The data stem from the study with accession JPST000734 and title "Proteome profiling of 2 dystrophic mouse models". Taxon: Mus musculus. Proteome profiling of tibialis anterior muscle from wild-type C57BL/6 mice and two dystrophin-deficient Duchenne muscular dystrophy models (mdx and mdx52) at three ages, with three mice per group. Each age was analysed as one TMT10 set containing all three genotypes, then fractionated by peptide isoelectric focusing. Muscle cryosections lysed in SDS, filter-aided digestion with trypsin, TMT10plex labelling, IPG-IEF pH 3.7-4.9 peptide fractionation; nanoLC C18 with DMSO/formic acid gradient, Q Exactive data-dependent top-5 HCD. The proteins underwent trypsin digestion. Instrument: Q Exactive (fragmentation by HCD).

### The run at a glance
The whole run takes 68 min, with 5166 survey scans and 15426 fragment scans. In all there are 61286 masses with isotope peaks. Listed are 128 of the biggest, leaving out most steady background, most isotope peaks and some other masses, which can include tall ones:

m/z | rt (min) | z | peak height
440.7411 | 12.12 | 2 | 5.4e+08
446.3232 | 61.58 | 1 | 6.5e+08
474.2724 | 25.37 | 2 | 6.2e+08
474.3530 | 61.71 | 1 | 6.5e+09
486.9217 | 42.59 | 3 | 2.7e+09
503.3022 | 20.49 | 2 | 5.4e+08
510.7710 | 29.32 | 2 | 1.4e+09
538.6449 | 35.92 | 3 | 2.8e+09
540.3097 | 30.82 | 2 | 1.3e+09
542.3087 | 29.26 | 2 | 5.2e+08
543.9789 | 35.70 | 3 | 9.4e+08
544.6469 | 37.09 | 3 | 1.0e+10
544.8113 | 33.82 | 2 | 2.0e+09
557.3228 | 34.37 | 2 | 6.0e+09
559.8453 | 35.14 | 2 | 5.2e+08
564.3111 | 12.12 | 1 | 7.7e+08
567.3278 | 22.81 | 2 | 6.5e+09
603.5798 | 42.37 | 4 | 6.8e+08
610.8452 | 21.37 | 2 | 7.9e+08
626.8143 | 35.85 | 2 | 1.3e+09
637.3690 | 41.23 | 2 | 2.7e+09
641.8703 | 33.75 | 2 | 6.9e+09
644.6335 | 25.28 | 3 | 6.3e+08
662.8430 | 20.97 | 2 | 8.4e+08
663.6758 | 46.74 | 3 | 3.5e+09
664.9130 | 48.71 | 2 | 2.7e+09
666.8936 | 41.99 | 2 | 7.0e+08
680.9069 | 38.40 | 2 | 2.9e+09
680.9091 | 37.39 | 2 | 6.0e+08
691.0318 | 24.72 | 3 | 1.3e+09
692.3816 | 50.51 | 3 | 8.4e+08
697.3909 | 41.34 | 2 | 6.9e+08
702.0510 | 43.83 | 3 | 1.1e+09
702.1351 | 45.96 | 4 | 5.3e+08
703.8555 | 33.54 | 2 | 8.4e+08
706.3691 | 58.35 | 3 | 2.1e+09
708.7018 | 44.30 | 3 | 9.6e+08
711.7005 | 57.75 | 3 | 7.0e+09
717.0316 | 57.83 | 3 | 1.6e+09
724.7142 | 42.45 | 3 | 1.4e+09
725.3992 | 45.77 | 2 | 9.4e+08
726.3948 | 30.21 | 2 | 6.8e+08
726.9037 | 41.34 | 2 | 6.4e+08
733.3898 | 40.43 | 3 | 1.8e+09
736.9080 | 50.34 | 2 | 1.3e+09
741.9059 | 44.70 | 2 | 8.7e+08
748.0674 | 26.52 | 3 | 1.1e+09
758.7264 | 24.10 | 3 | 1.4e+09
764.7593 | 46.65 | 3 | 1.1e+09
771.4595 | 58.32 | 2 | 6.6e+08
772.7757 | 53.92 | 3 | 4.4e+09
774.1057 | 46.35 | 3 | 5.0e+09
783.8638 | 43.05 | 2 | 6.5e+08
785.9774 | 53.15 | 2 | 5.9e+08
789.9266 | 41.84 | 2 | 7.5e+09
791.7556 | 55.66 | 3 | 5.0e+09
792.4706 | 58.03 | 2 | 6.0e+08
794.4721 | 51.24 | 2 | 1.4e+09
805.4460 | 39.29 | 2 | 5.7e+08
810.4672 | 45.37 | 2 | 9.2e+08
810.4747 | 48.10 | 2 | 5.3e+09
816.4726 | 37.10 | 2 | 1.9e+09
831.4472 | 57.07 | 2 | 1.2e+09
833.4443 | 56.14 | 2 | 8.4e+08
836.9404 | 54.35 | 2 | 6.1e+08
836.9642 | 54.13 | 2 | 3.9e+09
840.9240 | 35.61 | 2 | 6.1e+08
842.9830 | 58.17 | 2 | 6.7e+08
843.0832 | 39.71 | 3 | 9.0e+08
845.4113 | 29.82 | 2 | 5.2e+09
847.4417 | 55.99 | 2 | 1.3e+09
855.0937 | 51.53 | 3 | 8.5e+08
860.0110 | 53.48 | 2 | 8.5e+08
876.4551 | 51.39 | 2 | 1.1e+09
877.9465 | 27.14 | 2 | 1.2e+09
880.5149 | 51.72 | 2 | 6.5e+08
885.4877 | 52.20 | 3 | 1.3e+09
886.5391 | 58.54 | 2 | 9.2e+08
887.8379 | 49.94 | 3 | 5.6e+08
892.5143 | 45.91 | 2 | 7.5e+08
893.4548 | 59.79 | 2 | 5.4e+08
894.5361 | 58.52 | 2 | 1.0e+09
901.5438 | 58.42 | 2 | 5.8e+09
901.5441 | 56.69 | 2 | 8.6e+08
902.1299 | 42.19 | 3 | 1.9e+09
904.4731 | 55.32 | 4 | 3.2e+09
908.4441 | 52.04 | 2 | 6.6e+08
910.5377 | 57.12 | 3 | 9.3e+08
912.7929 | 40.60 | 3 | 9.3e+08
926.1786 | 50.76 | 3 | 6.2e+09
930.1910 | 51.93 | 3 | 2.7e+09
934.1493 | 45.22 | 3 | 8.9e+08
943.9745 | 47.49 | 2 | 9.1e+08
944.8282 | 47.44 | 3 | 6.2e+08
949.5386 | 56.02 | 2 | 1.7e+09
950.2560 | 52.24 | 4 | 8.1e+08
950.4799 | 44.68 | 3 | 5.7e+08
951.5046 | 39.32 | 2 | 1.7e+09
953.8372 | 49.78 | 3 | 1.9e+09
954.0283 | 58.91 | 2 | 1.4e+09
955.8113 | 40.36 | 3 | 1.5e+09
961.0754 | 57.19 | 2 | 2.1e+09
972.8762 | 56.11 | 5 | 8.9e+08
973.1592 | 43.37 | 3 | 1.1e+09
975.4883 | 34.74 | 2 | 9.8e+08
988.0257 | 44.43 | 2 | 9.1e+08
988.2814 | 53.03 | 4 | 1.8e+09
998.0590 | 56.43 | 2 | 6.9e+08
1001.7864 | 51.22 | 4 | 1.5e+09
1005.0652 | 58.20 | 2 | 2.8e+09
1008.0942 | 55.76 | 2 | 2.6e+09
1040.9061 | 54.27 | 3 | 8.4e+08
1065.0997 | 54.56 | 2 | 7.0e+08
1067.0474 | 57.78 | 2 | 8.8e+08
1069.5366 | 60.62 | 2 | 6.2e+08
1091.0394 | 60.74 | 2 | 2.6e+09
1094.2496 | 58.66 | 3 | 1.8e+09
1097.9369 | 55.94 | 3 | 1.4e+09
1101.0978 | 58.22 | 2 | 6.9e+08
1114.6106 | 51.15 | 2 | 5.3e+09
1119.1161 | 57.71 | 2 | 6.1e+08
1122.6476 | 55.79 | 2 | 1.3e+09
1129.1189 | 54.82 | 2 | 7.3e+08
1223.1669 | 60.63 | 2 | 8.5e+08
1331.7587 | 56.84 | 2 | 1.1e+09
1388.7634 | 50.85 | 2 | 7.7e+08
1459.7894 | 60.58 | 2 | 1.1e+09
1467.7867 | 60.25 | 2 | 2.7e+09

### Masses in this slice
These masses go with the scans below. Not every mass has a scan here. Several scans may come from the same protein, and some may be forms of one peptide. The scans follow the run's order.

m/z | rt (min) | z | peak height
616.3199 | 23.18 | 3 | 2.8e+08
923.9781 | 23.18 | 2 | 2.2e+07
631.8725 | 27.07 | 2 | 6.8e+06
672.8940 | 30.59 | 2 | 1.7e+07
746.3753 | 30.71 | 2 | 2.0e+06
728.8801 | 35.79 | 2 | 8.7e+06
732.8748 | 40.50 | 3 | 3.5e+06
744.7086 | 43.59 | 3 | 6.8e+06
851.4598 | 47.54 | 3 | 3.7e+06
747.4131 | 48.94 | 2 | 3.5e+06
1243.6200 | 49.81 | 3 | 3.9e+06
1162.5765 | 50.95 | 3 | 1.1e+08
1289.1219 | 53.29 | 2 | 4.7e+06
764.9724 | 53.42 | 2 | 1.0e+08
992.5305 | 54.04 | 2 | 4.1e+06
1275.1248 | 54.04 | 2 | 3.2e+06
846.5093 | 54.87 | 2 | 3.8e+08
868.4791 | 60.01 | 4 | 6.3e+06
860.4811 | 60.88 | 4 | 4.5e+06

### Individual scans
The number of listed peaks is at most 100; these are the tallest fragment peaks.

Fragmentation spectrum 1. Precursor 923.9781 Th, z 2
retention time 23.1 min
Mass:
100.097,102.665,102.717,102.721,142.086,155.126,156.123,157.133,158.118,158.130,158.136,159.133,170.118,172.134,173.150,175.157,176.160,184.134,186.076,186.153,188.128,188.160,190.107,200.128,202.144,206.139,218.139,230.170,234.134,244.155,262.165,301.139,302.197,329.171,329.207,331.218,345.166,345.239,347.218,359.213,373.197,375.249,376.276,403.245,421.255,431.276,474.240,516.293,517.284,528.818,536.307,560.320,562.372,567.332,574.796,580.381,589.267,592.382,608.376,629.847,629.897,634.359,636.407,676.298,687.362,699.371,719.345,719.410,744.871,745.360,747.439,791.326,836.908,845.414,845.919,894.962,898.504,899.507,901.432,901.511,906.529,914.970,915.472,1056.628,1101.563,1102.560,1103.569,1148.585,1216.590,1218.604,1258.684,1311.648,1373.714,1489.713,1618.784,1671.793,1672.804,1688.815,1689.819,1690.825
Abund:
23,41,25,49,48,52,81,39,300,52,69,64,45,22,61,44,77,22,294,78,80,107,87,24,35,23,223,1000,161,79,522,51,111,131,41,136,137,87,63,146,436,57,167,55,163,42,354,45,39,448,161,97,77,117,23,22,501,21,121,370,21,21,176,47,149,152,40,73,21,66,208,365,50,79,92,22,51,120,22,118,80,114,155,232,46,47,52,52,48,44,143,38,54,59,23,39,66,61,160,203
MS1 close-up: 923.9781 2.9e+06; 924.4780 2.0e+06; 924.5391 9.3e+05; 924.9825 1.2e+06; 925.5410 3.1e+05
Proposed sequence: [+229.1629]-EDDSDK[+229.1629]YC[+57.0215]K[+229.1629], probability 99%
Protein: Glycogen debranching enzyme (Agl, F8VPN4)
Annotated peaks:
cleaved tag 230.170
a1+ 331.218
b1+ 359.213
y1+ 376.276
b2+ 474.240
y4++ 528.818
y2+ 536.307
b6++ 574.796
b3+ 589.267
y6++ 629.847
b4+ 676.298
y7++ 687.362
y3+ 699.371
y8++ 744.871
b5+ 791.326
precursor-H2O++ 914.970
precursor-NH3++ 915.472
y4+ 1056.628
b6+ 1148.585
y6+ 1258.684
b7+ 1311.648
y7+ 1373.714

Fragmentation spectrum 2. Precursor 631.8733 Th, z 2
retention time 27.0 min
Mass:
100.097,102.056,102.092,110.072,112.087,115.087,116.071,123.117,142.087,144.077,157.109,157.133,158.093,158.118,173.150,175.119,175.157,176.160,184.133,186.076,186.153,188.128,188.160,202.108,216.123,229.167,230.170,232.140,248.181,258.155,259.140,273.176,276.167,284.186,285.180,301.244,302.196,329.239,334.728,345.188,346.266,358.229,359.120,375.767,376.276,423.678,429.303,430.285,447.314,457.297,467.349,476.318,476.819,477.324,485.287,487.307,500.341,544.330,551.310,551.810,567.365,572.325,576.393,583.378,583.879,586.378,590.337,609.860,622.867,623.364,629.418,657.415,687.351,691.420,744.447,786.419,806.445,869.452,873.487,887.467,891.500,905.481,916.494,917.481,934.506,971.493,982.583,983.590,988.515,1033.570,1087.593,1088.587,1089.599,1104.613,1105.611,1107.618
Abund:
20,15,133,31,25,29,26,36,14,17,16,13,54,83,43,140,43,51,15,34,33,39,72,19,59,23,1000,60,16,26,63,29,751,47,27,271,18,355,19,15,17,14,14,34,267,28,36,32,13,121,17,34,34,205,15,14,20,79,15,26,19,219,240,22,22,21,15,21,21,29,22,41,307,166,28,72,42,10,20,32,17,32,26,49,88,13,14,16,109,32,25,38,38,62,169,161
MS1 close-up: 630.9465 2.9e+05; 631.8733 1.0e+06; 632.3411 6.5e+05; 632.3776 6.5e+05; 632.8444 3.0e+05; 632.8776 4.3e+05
Proposed sequence: [+229.1629]-VQDDVTK[+229.1629], probability 99%
Protein: CCA tRNA nucleotidyltransferase 1, mitochondrial (Trnt1, Q8K1J6)
Annotated peaks:
cleaved tag 230.170
a1+ 301.244
b1+ 329.239
internal QDD 359.120
y1+ 376.276
a2+ 429.303
b2+ 457.297
y2+ 477.324
a3+ 544.330
b3+ 572.325
y3+ 576.393
precursor-H2O++ 622.867
precursor-NH3++ 623.364
b4+ 687.351
y4+ 691.420
b5+ 786.419
y5+ 806.445
b6-H2O+ 869.452
b6+ 887.467
y6-H2O+ 916.494
y6-NH3+ 917.481
y6+ 934.506

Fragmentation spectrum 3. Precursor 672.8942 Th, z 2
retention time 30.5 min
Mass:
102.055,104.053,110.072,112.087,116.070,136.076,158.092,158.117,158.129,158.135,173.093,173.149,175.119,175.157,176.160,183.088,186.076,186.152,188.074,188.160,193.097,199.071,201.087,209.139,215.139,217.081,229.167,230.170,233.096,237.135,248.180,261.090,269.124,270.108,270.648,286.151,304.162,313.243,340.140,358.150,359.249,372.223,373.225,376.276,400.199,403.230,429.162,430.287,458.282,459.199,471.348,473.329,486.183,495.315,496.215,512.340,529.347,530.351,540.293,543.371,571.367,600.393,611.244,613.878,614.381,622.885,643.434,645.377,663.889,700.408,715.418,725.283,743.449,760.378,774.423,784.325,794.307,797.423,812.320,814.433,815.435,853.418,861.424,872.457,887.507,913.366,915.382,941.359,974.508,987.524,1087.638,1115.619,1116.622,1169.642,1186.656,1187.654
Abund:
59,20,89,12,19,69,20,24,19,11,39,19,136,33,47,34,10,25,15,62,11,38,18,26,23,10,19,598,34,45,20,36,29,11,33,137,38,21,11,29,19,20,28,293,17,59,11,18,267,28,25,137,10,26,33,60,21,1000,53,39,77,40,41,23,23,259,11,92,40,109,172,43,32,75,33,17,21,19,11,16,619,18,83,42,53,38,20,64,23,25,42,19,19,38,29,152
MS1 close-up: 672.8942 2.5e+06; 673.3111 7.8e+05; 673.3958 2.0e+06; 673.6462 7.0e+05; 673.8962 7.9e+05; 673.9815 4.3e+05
Proposed sequence: [+229.1629]-K[+100.0160]LEDGPK[+229.1629], probability 90%
Protein: Elongation factor 1-alpha 1 (Eef1a1, P10126)
Annotated peaks:
immonium E 102.055
cleaved tag 230.170
internal DGP 270.108
y1-NH3+ 359.249
y1+ 376.276
a1+ 430.287
b1+ 458.282
y2+ 473.329
y3-H2O+ 512.340
y3+ 530.351
a2+ 543.371
b2+ 571.367
y4+ 645.377
precursor-H2O++ 663.889
b3+ 700.408
y5+ 774.423
b4-H2O+ 797.423
b4+ 815.435
b5+ 872.457
y6+ 887.507

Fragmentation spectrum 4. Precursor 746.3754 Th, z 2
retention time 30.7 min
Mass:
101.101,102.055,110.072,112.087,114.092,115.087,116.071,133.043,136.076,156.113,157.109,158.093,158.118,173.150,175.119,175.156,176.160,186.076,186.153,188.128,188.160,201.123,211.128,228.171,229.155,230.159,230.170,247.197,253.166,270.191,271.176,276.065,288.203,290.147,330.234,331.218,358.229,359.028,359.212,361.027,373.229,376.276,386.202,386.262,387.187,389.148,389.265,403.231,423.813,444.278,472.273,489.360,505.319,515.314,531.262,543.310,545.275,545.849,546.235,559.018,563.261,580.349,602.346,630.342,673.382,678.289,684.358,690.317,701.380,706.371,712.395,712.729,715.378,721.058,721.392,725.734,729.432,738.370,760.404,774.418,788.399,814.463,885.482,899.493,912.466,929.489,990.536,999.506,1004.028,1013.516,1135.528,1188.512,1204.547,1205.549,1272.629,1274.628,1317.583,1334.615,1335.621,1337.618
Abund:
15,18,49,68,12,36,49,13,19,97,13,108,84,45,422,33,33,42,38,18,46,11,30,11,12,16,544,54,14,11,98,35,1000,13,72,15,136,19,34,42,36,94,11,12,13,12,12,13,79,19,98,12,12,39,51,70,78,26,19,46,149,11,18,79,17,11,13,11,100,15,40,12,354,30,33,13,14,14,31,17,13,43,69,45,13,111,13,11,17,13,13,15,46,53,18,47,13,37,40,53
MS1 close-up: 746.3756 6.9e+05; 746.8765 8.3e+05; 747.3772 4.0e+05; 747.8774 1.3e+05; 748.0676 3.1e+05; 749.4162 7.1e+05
Proposed sequence: [+229.1629]-QNASALDC[+57.0215]DLR, probability 99%
Protein: Coiled-coil domain-containing protein 102A (Ccdc102a, Q3TMW1)
Annotated peaks:
immonium R-NH3 112.087
immonium C(cam) 133.043
y1-H2O+ 157.109
y1-NH3+ 158.093
y1+ 175.119
cleaved tag 230.170
y2-H2O+ 270.191
y2-NH3+ 271.176
internal DC[+57.0215] 276.065
y2+ 288.203
a1+ 330.234
b1+ 358.229
y3-NH3+ 386.202
y6-H2O++ 387.187
internal LDC[+57.0215] 389.148
y3+ 403.231
a2+ 444.278
b2+ 472.273
a3+ 515.314
b3+ 543.310
y4-NH3+ 546.235
y4+ 563.261
a4+ 602.346
b4+ 630.342
a5+ 673.382
y5+ 678.289
b5-NH3+ 684.358
b5+ 701.380
b6+ 814.463
b7-NH3+ 912.466
b7+ 929.489
b9+ 1204.547
b9+ M+1 1205.549

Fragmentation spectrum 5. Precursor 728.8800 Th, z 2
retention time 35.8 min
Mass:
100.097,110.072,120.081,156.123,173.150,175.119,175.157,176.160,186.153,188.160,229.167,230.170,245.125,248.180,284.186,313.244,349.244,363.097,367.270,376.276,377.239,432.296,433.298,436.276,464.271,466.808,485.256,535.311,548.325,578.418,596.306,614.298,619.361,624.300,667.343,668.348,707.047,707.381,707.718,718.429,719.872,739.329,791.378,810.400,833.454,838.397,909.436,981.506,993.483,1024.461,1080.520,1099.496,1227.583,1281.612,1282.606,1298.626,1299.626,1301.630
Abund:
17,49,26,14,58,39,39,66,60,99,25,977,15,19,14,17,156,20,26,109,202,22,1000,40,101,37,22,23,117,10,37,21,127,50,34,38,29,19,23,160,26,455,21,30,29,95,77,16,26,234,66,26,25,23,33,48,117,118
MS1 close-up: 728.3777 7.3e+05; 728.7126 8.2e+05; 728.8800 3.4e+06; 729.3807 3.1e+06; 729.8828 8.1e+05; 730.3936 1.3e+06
Proposed sequence: [+229.1629]-FSC[+57.0215]DVADGK[+229.1629], probability 99%
Protein: Glycogen debranching enzyme (Agl, F8VPN4)
Annotated peaks:
immonium F 120.081
cleaved tag 230.170
a1+ 349.244
internal SC[+57.0215]D 363.097
y1+ 376.276
b1+ 377.239
y2+ 433.298
a2+ 436.276
b2+ 464.271
y3+ 548.325
a3+ 596.306
y4+ 619.361
b3+ 624.300
y5+ 718.429
precursor-H2O++ 719.872
b4+ 739.329
a5+ 810.400
y6+ 833.454
b5+ 838.397
b6+ 909.436
y7+ 993.483
b7+ 1024.461
y8+ 1080.520

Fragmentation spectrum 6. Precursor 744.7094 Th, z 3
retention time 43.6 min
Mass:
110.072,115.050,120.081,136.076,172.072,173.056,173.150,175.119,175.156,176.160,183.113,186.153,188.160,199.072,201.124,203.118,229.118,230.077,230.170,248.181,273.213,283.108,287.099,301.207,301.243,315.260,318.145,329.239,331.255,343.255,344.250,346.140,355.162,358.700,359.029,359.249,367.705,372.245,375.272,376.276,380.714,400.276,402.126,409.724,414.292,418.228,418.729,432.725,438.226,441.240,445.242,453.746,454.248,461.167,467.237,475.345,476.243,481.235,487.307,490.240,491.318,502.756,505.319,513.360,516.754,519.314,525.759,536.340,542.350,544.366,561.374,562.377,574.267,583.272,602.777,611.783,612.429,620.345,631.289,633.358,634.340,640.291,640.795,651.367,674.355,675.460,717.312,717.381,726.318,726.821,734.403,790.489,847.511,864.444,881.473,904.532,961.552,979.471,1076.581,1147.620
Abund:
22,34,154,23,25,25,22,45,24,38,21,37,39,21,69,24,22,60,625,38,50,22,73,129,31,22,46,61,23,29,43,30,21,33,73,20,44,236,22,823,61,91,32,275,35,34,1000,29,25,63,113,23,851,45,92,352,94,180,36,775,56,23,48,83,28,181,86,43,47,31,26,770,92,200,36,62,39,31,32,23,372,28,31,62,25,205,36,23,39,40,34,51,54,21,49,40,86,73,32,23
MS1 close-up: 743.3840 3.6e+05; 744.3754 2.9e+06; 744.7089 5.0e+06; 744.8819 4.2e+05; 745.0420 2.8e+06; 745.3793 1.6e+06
Proposed sequence: unassigned

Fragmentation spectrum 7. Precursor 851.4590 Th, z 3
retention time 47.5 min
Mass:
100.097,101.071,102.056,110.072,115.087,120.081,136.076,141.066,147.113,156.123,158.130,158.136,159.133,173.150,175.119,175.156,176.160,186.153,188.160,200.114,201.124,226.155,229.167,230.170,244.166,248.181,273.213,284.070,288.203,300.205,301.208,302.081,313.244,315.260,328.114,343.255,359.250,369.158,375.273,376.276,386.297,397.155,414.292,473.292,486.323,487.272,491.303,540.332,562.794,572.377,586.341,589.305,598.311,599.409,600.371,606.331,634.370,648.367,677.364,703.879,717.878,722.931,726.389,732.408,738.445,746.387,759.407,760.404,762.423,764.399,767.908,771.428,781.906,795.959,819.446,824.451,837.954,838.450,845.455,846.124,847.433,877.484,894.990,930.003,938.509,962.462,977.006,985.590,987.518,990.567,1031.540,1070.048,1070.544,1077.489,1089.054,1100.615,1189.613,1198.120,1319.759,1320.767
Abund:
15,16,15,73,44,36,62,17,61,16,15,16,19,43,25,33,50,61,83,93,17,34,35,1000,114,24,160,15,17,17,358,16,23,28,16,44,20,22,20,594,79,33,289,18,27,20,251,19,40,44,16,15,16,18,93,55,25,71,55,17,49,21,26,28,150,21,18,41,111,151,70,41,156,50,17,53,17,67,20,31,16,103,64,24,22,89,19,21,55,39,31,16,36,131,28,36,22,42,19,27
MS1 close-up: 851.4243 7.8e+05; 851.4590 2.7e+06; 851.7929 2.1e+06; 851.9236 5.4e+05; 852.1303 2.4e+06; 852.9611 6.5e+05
Proposed sequence: [+229.1629]-ALWC[+57.0215]SDDK[+229.1629]QILSADDK[+229.1629], probability 99%
Protein: Serine-threonine kinase receptor-associated protein (Strap, Q9Z1Z2)
Annotated peaks:
immonium Q 101.071
internal LS 201.124
cleaved tag 230.170
a1+ 273.213
b1+ 301.208
y1-NH3+ 359.250
y1+ 376.276
a2+ 386.297
b2+ 414.292
y2-H2O+ 473.292
internal K[+229.1629]Q 486.323
y7-NH3++ 487.272
y2+ 491.303
a3+ 572.377
y3-NH3+ 589.305
internal K[+229.1629]QI 599.409
b3+ 600.371
y3+ 606.331
y4+ 677.364
b8++ 717.878
a4+ 732.408
y9++ 738.445
y5-H2O+ 746.387
b4+ 760.404
y5+ 764.399
b9++ 781.906
y10++ 795.959
b10++ 838.450
precursor-H2O+++ 845.455
b5+ 847.433
y6+ 877.484
b11++ 894.990
b12++ 938.509
b6+ 962.462
y13++ 977.006
y7+ 990.567
b14++ 1031.540
y14++ 1070.048
y14++ M+1 1070.544
b7+ 1077.489
b15++ 1089.054
y8-H2O+ 1100.615

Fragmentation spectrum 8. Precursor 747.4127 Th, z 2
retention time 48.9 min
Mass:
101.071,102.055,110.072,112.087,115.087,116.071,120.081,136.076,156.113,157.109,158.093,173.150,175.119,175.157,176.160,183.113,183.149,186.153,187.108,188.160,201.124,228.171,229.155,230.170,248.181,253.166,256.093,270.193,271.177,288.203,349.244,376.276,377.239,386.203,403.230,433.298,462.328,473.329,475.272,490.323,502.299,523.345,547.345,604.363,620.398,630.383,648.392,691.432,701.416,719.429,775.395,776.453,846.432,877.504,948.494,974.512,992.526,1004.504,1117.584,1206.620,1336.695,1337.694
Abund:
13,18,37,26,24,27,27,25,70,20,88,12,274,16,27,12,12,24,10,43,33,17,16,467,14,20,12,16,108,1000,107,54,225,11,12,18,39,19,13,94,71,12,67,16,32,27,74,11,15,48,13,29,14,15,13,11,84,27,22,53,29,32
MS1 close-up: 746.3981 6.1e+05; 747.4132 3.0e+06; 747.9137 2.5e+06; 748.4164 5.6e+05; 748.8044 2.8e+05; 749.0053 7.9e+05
Proposed sequence: [+229.1629]-FLGTAGTDVDLR, probability 99%
Protein: FH1/FH2 domain-containing protein 1 (Fhod1, Q6P9Q4)
Annotated peaks:
immonium R-NH3 112.087
immonium F 120.081
y1-H2O+ 157.109
y1-NH3+ 158.093
y1+ 175.119
cleaved tag 230.170
y2-H2O+ 270.193
y2-NH3+ 271.177
y2+ 288.203
a1+ 349.244
b1+ 377.239
y3-NH3+ 386.203
y3+ 403.230
a2+ 462.328
b2+ 490.323
y4+ 502.299
b3+ 547.345
a4+ 620.398
b4-H2O+ 630.383
b4+ 648.392
a5+ 691.432
b5-H2O+ 701.416
b5+ 719.429
y7+ 775.395
b6+ 776.453
y8+ 846.432
b7+ 877.504
b8-H2O+ 974.512
b8+ 992.526
y10+ 1004.504
y11+ 1117.584
b10+ 1206.620

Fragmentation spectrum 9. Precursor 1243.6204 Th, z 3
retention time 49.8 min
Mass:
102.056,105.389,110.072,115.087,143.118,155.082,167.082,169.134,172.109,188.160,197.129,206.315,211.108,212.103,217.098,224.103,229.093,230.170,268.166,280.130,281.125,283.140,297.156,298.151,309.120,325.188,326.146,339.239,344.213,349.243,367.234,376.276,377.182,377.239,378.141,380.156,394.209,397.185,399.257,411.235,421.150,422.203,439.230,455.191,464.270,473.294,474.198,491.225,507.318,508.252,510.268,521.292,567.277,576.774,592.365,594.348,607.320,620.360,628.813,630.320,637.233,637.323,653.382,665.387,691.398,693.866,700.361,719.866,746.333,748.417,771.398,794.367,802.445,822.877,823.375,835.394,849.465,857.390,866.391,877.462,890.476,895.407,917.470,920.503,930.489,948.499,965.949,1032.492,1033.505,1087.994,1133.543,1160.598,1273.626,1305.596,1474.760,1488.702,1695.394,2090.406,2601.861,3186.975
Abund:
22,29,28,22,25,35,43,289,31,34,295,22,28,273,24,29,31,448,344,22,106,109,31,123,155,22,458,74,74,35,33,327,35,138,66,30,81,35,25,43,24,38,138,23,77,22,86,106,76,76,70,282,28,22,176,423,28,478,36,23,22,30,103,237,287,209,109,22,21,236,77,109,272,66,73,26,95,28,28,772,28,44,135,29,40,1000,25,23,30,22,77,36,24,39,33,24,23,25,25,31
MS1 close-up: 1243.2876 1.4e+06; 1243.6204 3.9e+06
Proposed sequence: [+229.1629]-FSGVAGEAPNNLSVPVAVGSGPGQGDTDN[+0.9840]HASMK[+229.1629] at M+2, probability 90%
Protein: FH1/FH2 domain-containing protein 1 (Fhod1, Q6P9Q4)
Annotated peaks:
immonium E 102.056
immonium H 110.072
internal GP 155.082
internal VP-CO 169.134
internal VP 197.129
internal PN 212.103
internal NN 229.093
cleaved tag 230.170
internal PVA 268.166
internal APN 283.140
internal PNN 326.146
a1+ 349.243
internal VPVA 367.234
y1+ 376.276
b1+ 377.239
internal APNN 397.185
internal PNNL 439.230
internal PGQGD 455.191
b2+ 464.270
y2+ 507.318
b3+ 521.292
y8++ 567.277
a4+ 592.365
y3+ 594.348
b4+ 620.360
y4+ 665.387
b5+ 691.398
b6+ 748.417
y13++ 794.367
y5+ 802.445
y14++ 822.877
y14++ M+1 823.375
a7+ 849.465
y15-H2O++ 857.390
y15++ 866.391
b7+ 877.462
y6+ 917.470
a8+ 920.503
b8-H2O+ 930.489
b8+ 948.499
y7+ 1032.492
y8+ 1133.543
b11+ 1273.626
y10+ 1305.596

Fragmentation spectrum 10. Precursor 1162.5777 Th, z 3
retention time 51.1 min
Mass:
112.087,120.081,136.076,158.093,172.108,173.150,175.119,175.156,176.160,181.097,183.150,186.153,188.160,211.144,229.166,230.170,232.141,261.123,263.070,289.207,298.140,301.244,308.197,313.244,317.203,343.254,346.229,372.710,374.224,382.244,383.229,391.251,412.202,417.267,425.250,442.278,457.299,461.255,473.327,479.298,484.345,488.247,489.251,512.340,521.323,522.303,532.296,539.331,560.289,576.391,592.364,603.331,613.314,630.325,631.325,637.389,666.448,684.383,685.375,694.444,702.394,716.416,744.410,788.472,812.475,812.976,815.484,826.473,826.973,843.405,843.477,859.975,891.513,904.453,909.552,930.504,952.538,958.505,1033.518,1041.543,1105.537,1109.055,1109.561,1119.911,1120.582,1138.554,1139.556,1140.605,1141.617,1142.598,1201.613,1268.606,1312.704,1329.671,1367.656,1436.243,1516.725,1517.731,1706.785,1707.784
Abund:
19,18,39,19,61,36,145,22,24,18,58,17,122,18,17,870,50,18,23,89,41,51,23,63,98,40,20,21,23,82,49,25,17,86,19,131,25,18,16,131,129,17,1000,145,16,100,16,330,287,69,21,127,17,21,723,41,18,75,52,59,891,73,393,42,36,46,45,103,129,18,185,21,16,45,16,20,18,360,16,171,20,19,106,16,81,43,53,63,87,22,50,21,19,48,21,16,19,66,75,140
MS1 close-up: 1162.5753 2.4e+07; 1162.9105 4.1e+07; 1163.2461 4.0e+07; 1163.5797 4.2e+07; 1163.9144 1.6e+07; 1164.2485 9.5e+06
Proposed sequence: [+229.1629]-SGDAAIVDM[+15.9949]VPGK[+229.1629]PM[+15.9949]C[+57.0215]VESFSDYPPLGR, probability 98%
Protein: Elongation factor 1-alpha 1 (Eef1a1, P10126)
Annotated peaks:
immonium R-NH3 112.087
immonium F 120.081
immonium Y 136.076
y1-NH3+ 158.093
y1+ 175.119
internal PL-CO 183.150
internal PL 211.144
cleaved tag 230.170
y2+ 232.141
internal YP 261.123
internal DM[+15.9949] 263.070
a1+ 289.207
internal PPL 308.197
b1+ 317.203
a2+ 346.229
b2+ 374.224
y4-NH3+ 425.250
y4+ 442.278
a3+ 461.255
b3+ 489.251
internal PGK[+229.1629] 512.340
y5-NH3+ 522.303
a4+ 532.296
y5+ 539.331
b4+ 560.289
a5+ 603.331
b5-H2O+ 613.314
b5+ 631.325
y6+ 702.394
a6+ 716.416
b6+ 744.410
a7+ 815.484
b7+ 843.477
y8+ 904.453
a8+ 930.504
b8+ 958.505
y9-H2O+ 1033.518
b9-CH4SO+ 1041.543
b9+ 1105.537
y10+ 1138.554
y10+ M+1 1139.556
b10-CH4SO+ 1140.605
b10-CH4SO+ M+1 1141.617
y15-CH4SO+ 1706.785
y15-CH4SO+ M+1 1707.784

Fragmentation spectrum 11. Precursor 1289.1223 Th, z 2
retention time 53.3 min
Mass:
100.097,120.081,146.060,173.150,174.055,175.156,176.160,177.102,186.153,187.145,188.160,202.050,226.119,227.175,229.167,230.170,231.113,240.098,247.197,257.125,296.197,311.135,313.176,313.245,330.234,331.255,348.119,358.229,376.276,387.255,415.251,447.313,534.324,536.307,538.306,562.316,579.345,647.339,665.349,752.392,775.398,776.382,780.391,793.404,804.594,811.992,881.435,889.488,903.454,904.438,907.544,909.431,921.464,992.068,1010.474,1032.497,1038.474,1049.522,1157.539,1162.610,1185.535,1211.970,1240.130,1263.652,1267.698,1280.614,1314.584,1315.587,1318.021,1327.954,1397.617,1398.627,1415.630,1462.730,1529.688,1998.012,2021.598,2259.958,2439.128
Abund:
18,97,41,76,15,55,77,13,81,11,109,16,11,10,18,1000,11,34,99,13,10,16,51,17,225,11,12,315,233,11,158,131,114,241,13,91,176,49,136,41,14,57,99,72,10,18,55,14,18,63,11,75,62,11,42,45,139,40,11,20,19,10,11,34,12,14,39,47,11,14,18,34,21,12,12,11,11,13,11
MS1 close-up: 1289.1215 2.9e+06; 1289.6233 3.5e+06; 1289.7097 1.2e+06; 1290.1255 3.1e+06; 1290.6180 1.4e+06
Proposed sequence: [+229.1629]-QGFW[+31.9898]EEFETLQQQEC[+57.0215]K[+229.1629], probability 90%
Protein: Tyrosine-protein phosphatase non-receptor type 11 (Ptpn11, P35235)
Annotated peaks:
immonium F 120.081
cleaved tag 230.170
internal QQ 257.125
a1+ 330.234
internal W[+31.9898]E 348.119
b1+ 358.229
y1+ 376.276
a2+ 387.255
b2+ 415.251
a3+ 534.324
y2+ 536.307
b3+ 562.316
y3-H2O+ 647.339
y3+ 665.349
a4+ 752.392
y4-H2O+ 775.398
y4-NH3+ 776.382
b4+ 780.391
y4+ 793.404
a5+ 881.435
y5-H2O+ 903.454
y5-NH3+ 904.438
b5+ 909.431
y5+ 921.464
a6+ 1010.474
y6-NH3+ 1032.497
b6+ 1038.474
y6+ 1049.522
y7+ 1162.610
b7+ 1185.535
y8+ 1263.652
precursor-NH3++ 1280.614
b8+ 1314.584
b8+ M+1 1315.587
b9-H2O+ 1397.617
b9+ 1415.630

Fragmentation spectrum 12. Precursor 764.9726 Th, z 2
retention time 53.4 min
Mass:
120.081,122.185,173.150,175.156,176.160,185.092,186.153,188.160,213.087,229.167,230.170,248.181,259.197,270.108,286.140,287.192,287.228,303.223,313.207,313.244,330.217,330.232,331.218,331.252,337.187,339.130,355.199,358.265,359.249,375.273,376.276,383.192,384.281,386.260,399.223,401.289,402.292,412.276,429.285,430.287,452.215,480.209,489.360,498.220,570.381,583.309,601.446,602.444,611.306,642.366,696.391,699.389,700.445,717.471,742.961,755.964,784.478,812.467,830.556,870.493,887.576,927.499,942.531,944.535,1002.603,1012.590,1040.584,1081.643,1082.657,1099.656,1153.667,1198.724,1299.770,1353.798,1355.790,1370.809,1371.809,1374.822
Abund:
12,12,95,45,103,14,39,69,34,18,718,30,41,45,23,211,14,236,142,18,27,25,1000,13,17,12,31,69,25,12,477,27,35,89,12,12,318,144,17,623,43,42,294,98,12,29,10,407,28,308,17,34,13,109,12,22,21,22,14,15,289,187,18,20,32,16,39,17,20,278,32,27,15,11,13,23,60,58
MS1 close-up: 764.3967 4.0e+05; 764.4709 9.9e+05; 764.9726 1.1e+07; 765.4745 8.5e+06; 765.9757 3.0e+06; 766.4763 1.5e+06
Proposed sequence: [+229.1629]-TVPN[+0.9840]GLDILK[+229.1629], probability 99%
Protein: Glycogen debranching enzyme (Agl, F8VPN4)
Annotated peaks:
internal PN[+0.9840]-CO 185.092
internal PN[+0.9840] 213.087
cleaved tag 230.170
internal PN[+0.9840]G 270.108
internal N[+0.9840]GL 286.140
a1+ 303.223
b1+ 331.218
y1-H2O+ 358.265
y1-NH3+ 359.249
y1+ 376.276
internal PN[+0.9840]GL 383.192
internal GLDI 399.223
a2+ 402.292
b2-H2O+ 412.276
b2+ 430.287
y2+ 489.360
internal PN[+0.9840]GLD 498.220
y3+ 602.444
internal PN[+0.9840]GLDI 611.306
b4+ 642.366
b5+ 699.389
y4-NH3+ 700.445
y4+ 717.471
precursor-H2O++ 755.964
a6+ 784.478
b6+ 812.467
y5+ 830.556
y6+ 887.576
b7+ 927.499
y7+ 1002.603
a8+ 1012.590
b8+ 1040.584
y8-H2O+ 1081.643
y8+ 1099.656
b9+ 1153.667
y9+ 1198.724

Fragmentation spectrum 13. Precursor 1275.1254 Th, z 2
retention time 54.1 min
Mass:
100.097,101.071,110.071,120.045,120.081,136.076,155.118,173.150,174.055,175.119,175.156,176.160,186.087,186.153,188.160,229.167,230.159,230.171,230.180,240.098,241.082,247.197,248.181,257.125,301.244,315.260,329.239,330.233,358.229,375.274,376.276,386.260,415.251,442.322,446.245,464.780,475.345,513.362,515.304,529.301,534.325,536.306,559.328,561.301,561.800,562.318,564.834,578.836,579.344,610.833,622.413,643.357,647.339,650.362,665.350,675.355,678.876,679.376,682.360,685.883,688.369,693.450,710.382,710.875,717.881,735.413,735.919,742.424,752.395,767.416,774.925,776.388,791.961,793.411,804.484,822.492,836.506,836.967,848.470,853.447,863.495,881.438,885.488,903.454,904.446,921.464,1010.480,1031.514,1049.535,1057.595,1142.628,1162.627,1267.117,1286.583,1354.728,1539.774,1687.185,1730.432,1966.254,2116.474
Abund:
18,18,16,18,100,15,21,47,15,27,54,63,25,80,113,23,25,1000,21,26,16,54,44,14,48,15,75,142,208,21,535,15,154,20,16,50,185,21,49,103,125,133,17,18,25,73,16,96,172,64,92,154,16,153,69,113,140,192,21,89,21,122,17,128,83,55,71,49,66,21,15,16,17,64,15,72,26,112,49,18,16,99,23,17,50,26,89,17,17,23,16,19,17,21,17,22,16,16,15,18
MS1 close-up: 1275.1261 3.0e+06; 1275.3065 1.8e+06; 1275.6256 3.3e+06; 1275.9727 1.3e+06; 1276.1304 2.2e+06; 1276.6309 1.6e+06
Compared with scan 11, this peptide measures about 27.99 Da lighter. Shared peaks include scan 11's b2+, b3+, y1+, y2+, y3+, y4+, y5+ and y6+. Shifted by that mass: that scan's b4+ to 752.395, b5+ to 881.438, b6+ to 1010.480, b8+ to 1286.583.
Proposed sequence: [+229.1629]-QGFW[+3.9949]EEFETLQQQEC[+57.0215]K[+229.1629], probability 90%
Protein: Tyrosine-protein phosphatase non-receptor type 11 (Ptpn11, P35235)
Annotated peaks:
immonium Q 101.071
immonium F 120.081
cleaved tag 230.171
a1+ 330.233
b1+ 358.229
y1+ 376.276
b2+ 415.251
a3+ 534.325
y2+ 536.306
b3+ 562.318
y3-H2O+ 647.339
y3+ 665.350
b4+ 752.395
y4-NH3+ 776.388
y4+ 793.411
a5+ 853.447
b5+ 881.438
y5-H2O+ 903.454
y5-NH3+ 904.446
y5+ 921.464
b6+ 1010.480
y6-H2O+ 1031.514
y6+ 1049.535
b8+ 1286.583
y10+ 1539.774

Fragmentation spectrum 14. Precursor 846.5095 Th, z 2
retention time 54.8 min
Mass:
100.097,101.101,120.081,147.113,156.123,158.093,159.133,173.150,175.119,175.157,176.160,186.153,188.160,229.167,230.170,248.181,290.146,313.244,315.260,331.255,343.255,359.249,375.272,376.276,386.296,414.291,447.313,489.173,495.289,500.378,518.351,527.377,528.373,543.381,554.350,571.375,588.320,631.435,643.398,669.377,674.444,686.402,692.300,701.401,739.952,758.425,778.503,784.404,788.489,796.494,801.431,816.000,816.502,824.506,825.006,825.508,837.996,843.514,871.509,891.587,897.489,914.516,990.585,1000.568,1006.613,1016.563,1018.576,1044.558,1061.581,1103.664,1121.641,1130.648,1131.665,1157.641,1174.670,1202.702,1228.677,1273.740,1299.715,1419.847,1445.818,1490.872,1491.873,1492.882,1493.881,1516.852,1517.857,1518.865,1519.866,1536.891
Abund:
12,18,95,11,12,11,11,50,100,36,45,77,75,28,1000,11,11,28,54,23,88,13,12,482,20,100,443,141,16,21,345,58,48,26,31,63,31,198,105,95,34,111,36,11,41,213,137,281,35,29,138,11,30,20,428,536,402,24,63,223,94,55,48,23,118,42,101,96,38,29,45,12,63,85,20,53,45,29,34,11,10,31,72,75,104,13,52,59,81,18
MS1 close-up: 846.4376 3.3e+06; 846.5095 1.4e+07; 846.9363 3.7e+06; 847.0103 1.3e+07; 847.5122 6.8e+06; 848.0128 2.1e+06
Proposed sequence: [+229.1629]-LK[+100.0160]DDLFLAAK[+229.1629], probability 90%
Protein: Histone-lysine N-methyltransferase Smyd1 (Smyd1, P97443)
Annotated peaks:
immonium F 120.081
cleaved tag 230.170
a1+ 315.260
b1+ 343.255
y1-NH3+ 359.249
y1+ 376.276
y2+ 447.313
y3+ 518.351
y4+ 631.435
y5+ 778.503
precursor-NH3++ 837.996
y6+ 891.587
y7+ 1006.613
b6+ 1061.581
y8+ 1121.641
b7-NH3+ 1157.641
b8-NH3+ 1228.677
b9-NH3+ 1299.715

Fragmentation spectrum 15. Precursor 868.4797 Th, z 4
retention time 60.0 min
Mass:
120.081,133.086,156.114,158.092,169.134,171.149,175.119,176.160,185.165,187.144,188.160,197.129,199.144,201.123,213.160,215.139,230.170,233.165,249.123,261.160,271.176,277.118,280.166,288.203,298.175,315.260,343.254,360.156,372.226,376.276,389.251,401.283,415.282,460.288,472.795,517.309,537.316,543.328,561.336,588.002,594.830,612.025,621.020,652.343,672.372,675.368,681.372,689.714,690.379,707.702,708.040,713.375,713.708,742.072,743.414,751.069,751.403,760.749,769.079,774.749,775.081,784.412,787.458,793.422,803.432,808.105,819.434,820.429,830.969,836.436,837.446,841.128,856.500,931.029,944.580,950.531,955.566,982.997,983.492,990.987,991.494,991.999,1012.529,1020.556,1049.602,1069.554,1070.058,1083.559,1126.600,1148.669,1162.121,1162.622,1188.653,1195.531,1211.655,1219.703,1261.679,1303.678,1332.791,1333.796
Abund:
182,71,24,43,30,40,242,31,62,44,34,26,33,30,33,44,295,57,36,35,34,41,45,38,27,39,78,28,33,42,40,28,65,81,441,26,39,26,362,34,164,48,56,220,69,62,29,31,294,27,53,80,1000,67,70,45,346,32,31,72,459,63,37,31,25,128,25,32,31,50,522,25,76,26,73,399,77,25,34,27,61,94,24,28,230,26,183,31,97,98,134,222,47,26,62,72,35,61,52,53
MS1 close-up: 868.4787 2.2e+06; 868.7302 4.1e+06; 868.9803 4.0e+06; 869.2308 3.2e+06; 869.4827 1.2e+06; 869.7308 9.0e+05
Proposed sequence: [+229.1629]-IK[+229.1629]EDEDDK[+229.1629]TVM[+31.9898]DLAVVLFETATLR, probability 90%
Protein: Endoplasmin (Hsp90b1, P08113)
Annotated peaks:
immonium F 120.081
y1-NH3+ 158.092
internal VV-CO 171.149
y1+ 175.119
internal VL-CO 185.165
internal TL-CO 187.144
internal TL-H2O 197.129
internal VV 199.144
internal TV 201.123
internal VL 213.160
internal TL 215.139
cleaved tag 230.170
internal LF-CO 233.165
internal FE-CO 249.123
internal LF 261.160
y2-NH3+ 271.176
internal FE 277.118
y2+ 288.203
a1+ 315.260
b1+ 343.254
y3-NH3+ 372.226
y3+ 389.251
b3++ 415.282
y4+ 460.288
b4++ 472.795
b5++ 537.316
y5-H2O+ 543.328
y5+ 561.336
b9+++ 588.002
b6++ 594.830
b10+++ 621.020
b7++ 652.343
y6-H2O+ 672.372
b11+++ 675.368
y6+ 690.379
b12+++ 713.708
b13+++ 751.403
b14+++ 775.081
b15+++ 808.105
y7-H2O+ 819.434
b8++ 830.969
y7+ 837.446
b16+++ 841.128
b10++ 931.029
b4+ 944.580
y8+ 950.531
y9+ 1049.602
b12++ 1070.058
b13++ 1126.600
y10+ 1148.669
b14++ 1162.121
b14++ M+1 1162.622
b6+ 1188.653
b15++ 1211.655
y11+ 1219.703
b7+ 1303.678
y12+ 1332.791
y12+ M+1 1333.796

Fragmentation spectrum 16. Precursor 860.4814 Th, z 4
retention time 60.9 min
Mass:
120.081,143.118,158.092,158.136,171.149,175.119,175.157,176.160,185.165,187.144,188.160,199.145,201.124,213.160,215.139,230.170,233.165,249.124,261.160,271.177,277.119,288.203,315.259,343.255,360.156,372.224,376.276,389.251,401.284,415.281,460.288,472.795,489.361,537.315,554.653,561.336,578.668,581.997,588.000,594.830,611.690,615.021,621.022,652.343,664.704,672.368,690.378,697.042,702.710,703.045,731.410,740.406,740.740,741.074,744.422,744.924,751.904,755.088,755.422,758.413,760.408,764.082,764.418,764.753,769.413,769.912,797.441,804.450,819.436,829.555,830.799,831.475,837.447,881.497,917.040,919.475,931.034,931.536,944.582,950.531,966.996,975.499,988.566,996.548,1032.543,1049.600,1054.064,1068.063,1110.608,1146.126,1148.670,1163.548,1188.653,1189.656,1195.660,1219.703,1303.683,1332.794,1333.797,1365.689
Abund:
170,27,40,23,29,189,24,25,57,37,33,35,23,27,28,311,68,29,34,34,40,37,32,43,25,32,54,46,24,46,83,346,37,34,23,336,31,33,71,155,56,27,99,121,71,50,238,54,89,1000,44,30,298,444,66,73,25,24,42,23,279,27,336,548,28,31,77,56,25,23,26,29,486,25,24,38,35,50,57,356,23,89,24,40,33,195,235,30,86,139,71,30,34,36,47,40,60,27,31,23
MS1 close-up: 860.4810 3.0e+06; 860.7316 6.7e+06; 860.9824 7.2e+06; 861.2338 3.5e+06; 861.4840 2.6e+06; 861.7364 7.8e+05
Compared with scan 15, the neutral mass is about 31.99 Da lighter. Shared peaks include that scan's y5+, y6+, y7+, y8+, y9+, y10+, y11+ and y12+. Moved by the same mass, divided by the ion's charge: that scan's b11+++ to 664.704, b12++ to 1054.064, b12+++ to 703.045, b13++ to 1110.608, b13+++ to 740.740.
Proposed sequence: [+229.1629]-IK[+229.1629]EDEDDK[+229.1629]TVMDLAVVLFETATLR, probability 99%
Protein: Endoplasmin (Hsp90b1, P08113)
Annotated peaks:
immonium F 120.081
y1-NH3+ 158.092
internal VV-CO 171.149
y1+ 175.119
internal VL-CO 185.165
internal TL-CO 187.144
internal VV 199.145
internal TV 201.124
internal VL 213.160
internal TL 215.139
cleaved tag 230.170
internal LF-CO 233.165
internal FE-CO 249.124
internal LF 261.160
y2-NH3+ 271.177
internal FE 277.119
y2+ 288.203
a1+ 315.259
b1+ 343.255
internal MDL 360.156
y3-NH3+ 372.224
y3+ 389.251
b3++ 415.281
y4+ 460.288
b4++ 472.795
b5++ 537.315
y5+ 561.336
b9+++ 588.000
b6++ 594.830
b10+++ 621.022
b7++ 652.343
b11+++ 664.704
y6-H2O+ 672.368
y6+ 690.378
b12+++ 703.045
b13+++ 740.740
b13+++ M+1 741.074
b14+++ 764.418
b14+++ M+1 764.753
b15+++ 797.441
y7-H2O+ 819.436
b3+ 829.555
y7+ 837.447
b9++ 881.497
b10++ 931.034
b10++ M+1 931.536
b4+ 944.582
y8+ 950.531
b11++ 996.548
y9+ 1049.600
b12++ 1054.064
b13++ 1110.608
b14++ 1146.126
y10+ 1148.670
b6+ 1188.653
b6+ M+1 1189.656
b15++ 1195.660
y11+ 1219.703
b7+ 1303.683
y12+ 1332.794
y12+ M+1 1333.797

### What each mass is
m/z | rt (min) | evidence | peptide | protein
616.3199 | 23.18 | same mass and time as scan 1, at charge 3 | [+229.1629]-EDDSDK[+229.1629]YC[+57.0215]K[+229.1629] | Agl
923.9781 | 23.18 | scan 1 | [+229.1629]-EDDSDK[+229.1629]YC[+57.0215]K[+229.1629] | Agl
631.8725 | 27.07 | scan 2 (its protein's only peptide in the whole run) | [+229.1629]-VQDDVTK[+229.1629] | Trnt1 (rests on one peptide)
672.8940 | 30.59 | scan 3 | [+229.1629]-K[+100.0160]LEDGPK[+229.1629] | Eef1a1
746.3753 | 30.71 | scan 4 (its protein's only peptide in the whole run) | [+229.1629]-QNASALDC[+57.0215]DLR | Ccdc102a (rests on one peptide)
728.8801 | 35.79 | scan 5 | [+229.1629]-FSC[+57.0215]DVADGK[+229.1629] | Agl
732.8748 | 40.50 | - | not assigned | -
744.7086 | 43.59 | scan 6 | not assigned | -
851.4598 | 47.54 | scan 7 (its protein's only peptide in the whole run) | [+229.1629]-ALWC[+57.0215]SDDK[+229.1629]QILSADDK[+229.1629] | Strap (rests on one peptide)
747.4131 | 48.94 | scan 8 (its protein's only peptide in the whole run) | [+229.1629]-FLGTAGTDVDLR | Fhod1 (rests on one peptide)
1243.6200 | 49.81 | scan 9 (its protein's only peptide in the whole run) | [+229.1629]-FSGVAGEAPNNLSVPVAVGSGPGQGDTDN[+0.9840]HASMK[+229.1629] at M+2 | Fhod1 (rests on one peptide)
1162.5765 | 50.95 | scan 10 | [+229.1629]-SGDAAIVDM[+15.9949]VPGK[+229.1629]PM[+15.9949]C[+57.0215]VESFSDYPPLGR | Eef1a1
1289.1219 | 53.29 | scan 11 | [+229.1629]-QGFW[+31.9898]EEFETLQQQEC[+57.0215]K[+229.1629] | Ptpn11
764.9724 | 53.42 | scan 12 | [+229.1629]-TVPN[+0.9840]GLDILK[+229.1629] | Agl
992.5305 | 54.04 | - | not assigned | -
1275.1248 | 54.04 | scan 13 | [+229.1629]-QGFW[+3.9949]EEFETLQQQEC[+57.0215]K[+229.1629] | Ptpn11
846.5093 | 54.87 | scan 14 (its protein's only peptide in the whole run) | [+229.1629]-LK[+100.0160]DDLFLAAK[+229.1629] | Smyd1 (rests on one peptide)
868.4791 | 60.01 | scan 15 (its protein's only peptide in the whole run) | [+229.1629]-IK[+229.1629]EDEDDK[+229.1629]TVM[+31.9898]DLAVVLFETATLR | Hsp90b1 (rests on one peptide)
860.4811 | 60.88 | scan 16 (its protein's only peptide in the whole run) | [+229.1629]-IK[+229.1629]EDEDDK[+229.1629]TVMDLAVVLFETATLR | Hsp90b1 (rests on one peptide)

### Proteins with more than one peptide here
- Scans 1, 5 and 12: 3 peptides of Glycogen debranching enzyme (Agl, F8VPN4). These scans cover residues 74-82, 257-265 and 1167-1176 of its 1532 residues.
- Scans 3 and 10: 2 peptides of Elongation factor 1-alpha 1 (Eef1a1, P10126). These scans cover residues 386-392 and 396-423 of its 462 residues.
- Scans 8 and 9: 2 peptides of FH1/FH2 domain-containing protein 1 (Fhod1, Q6P9Q4). These scans cover residues 313-324 and 1053-1086 of its 1197 residues.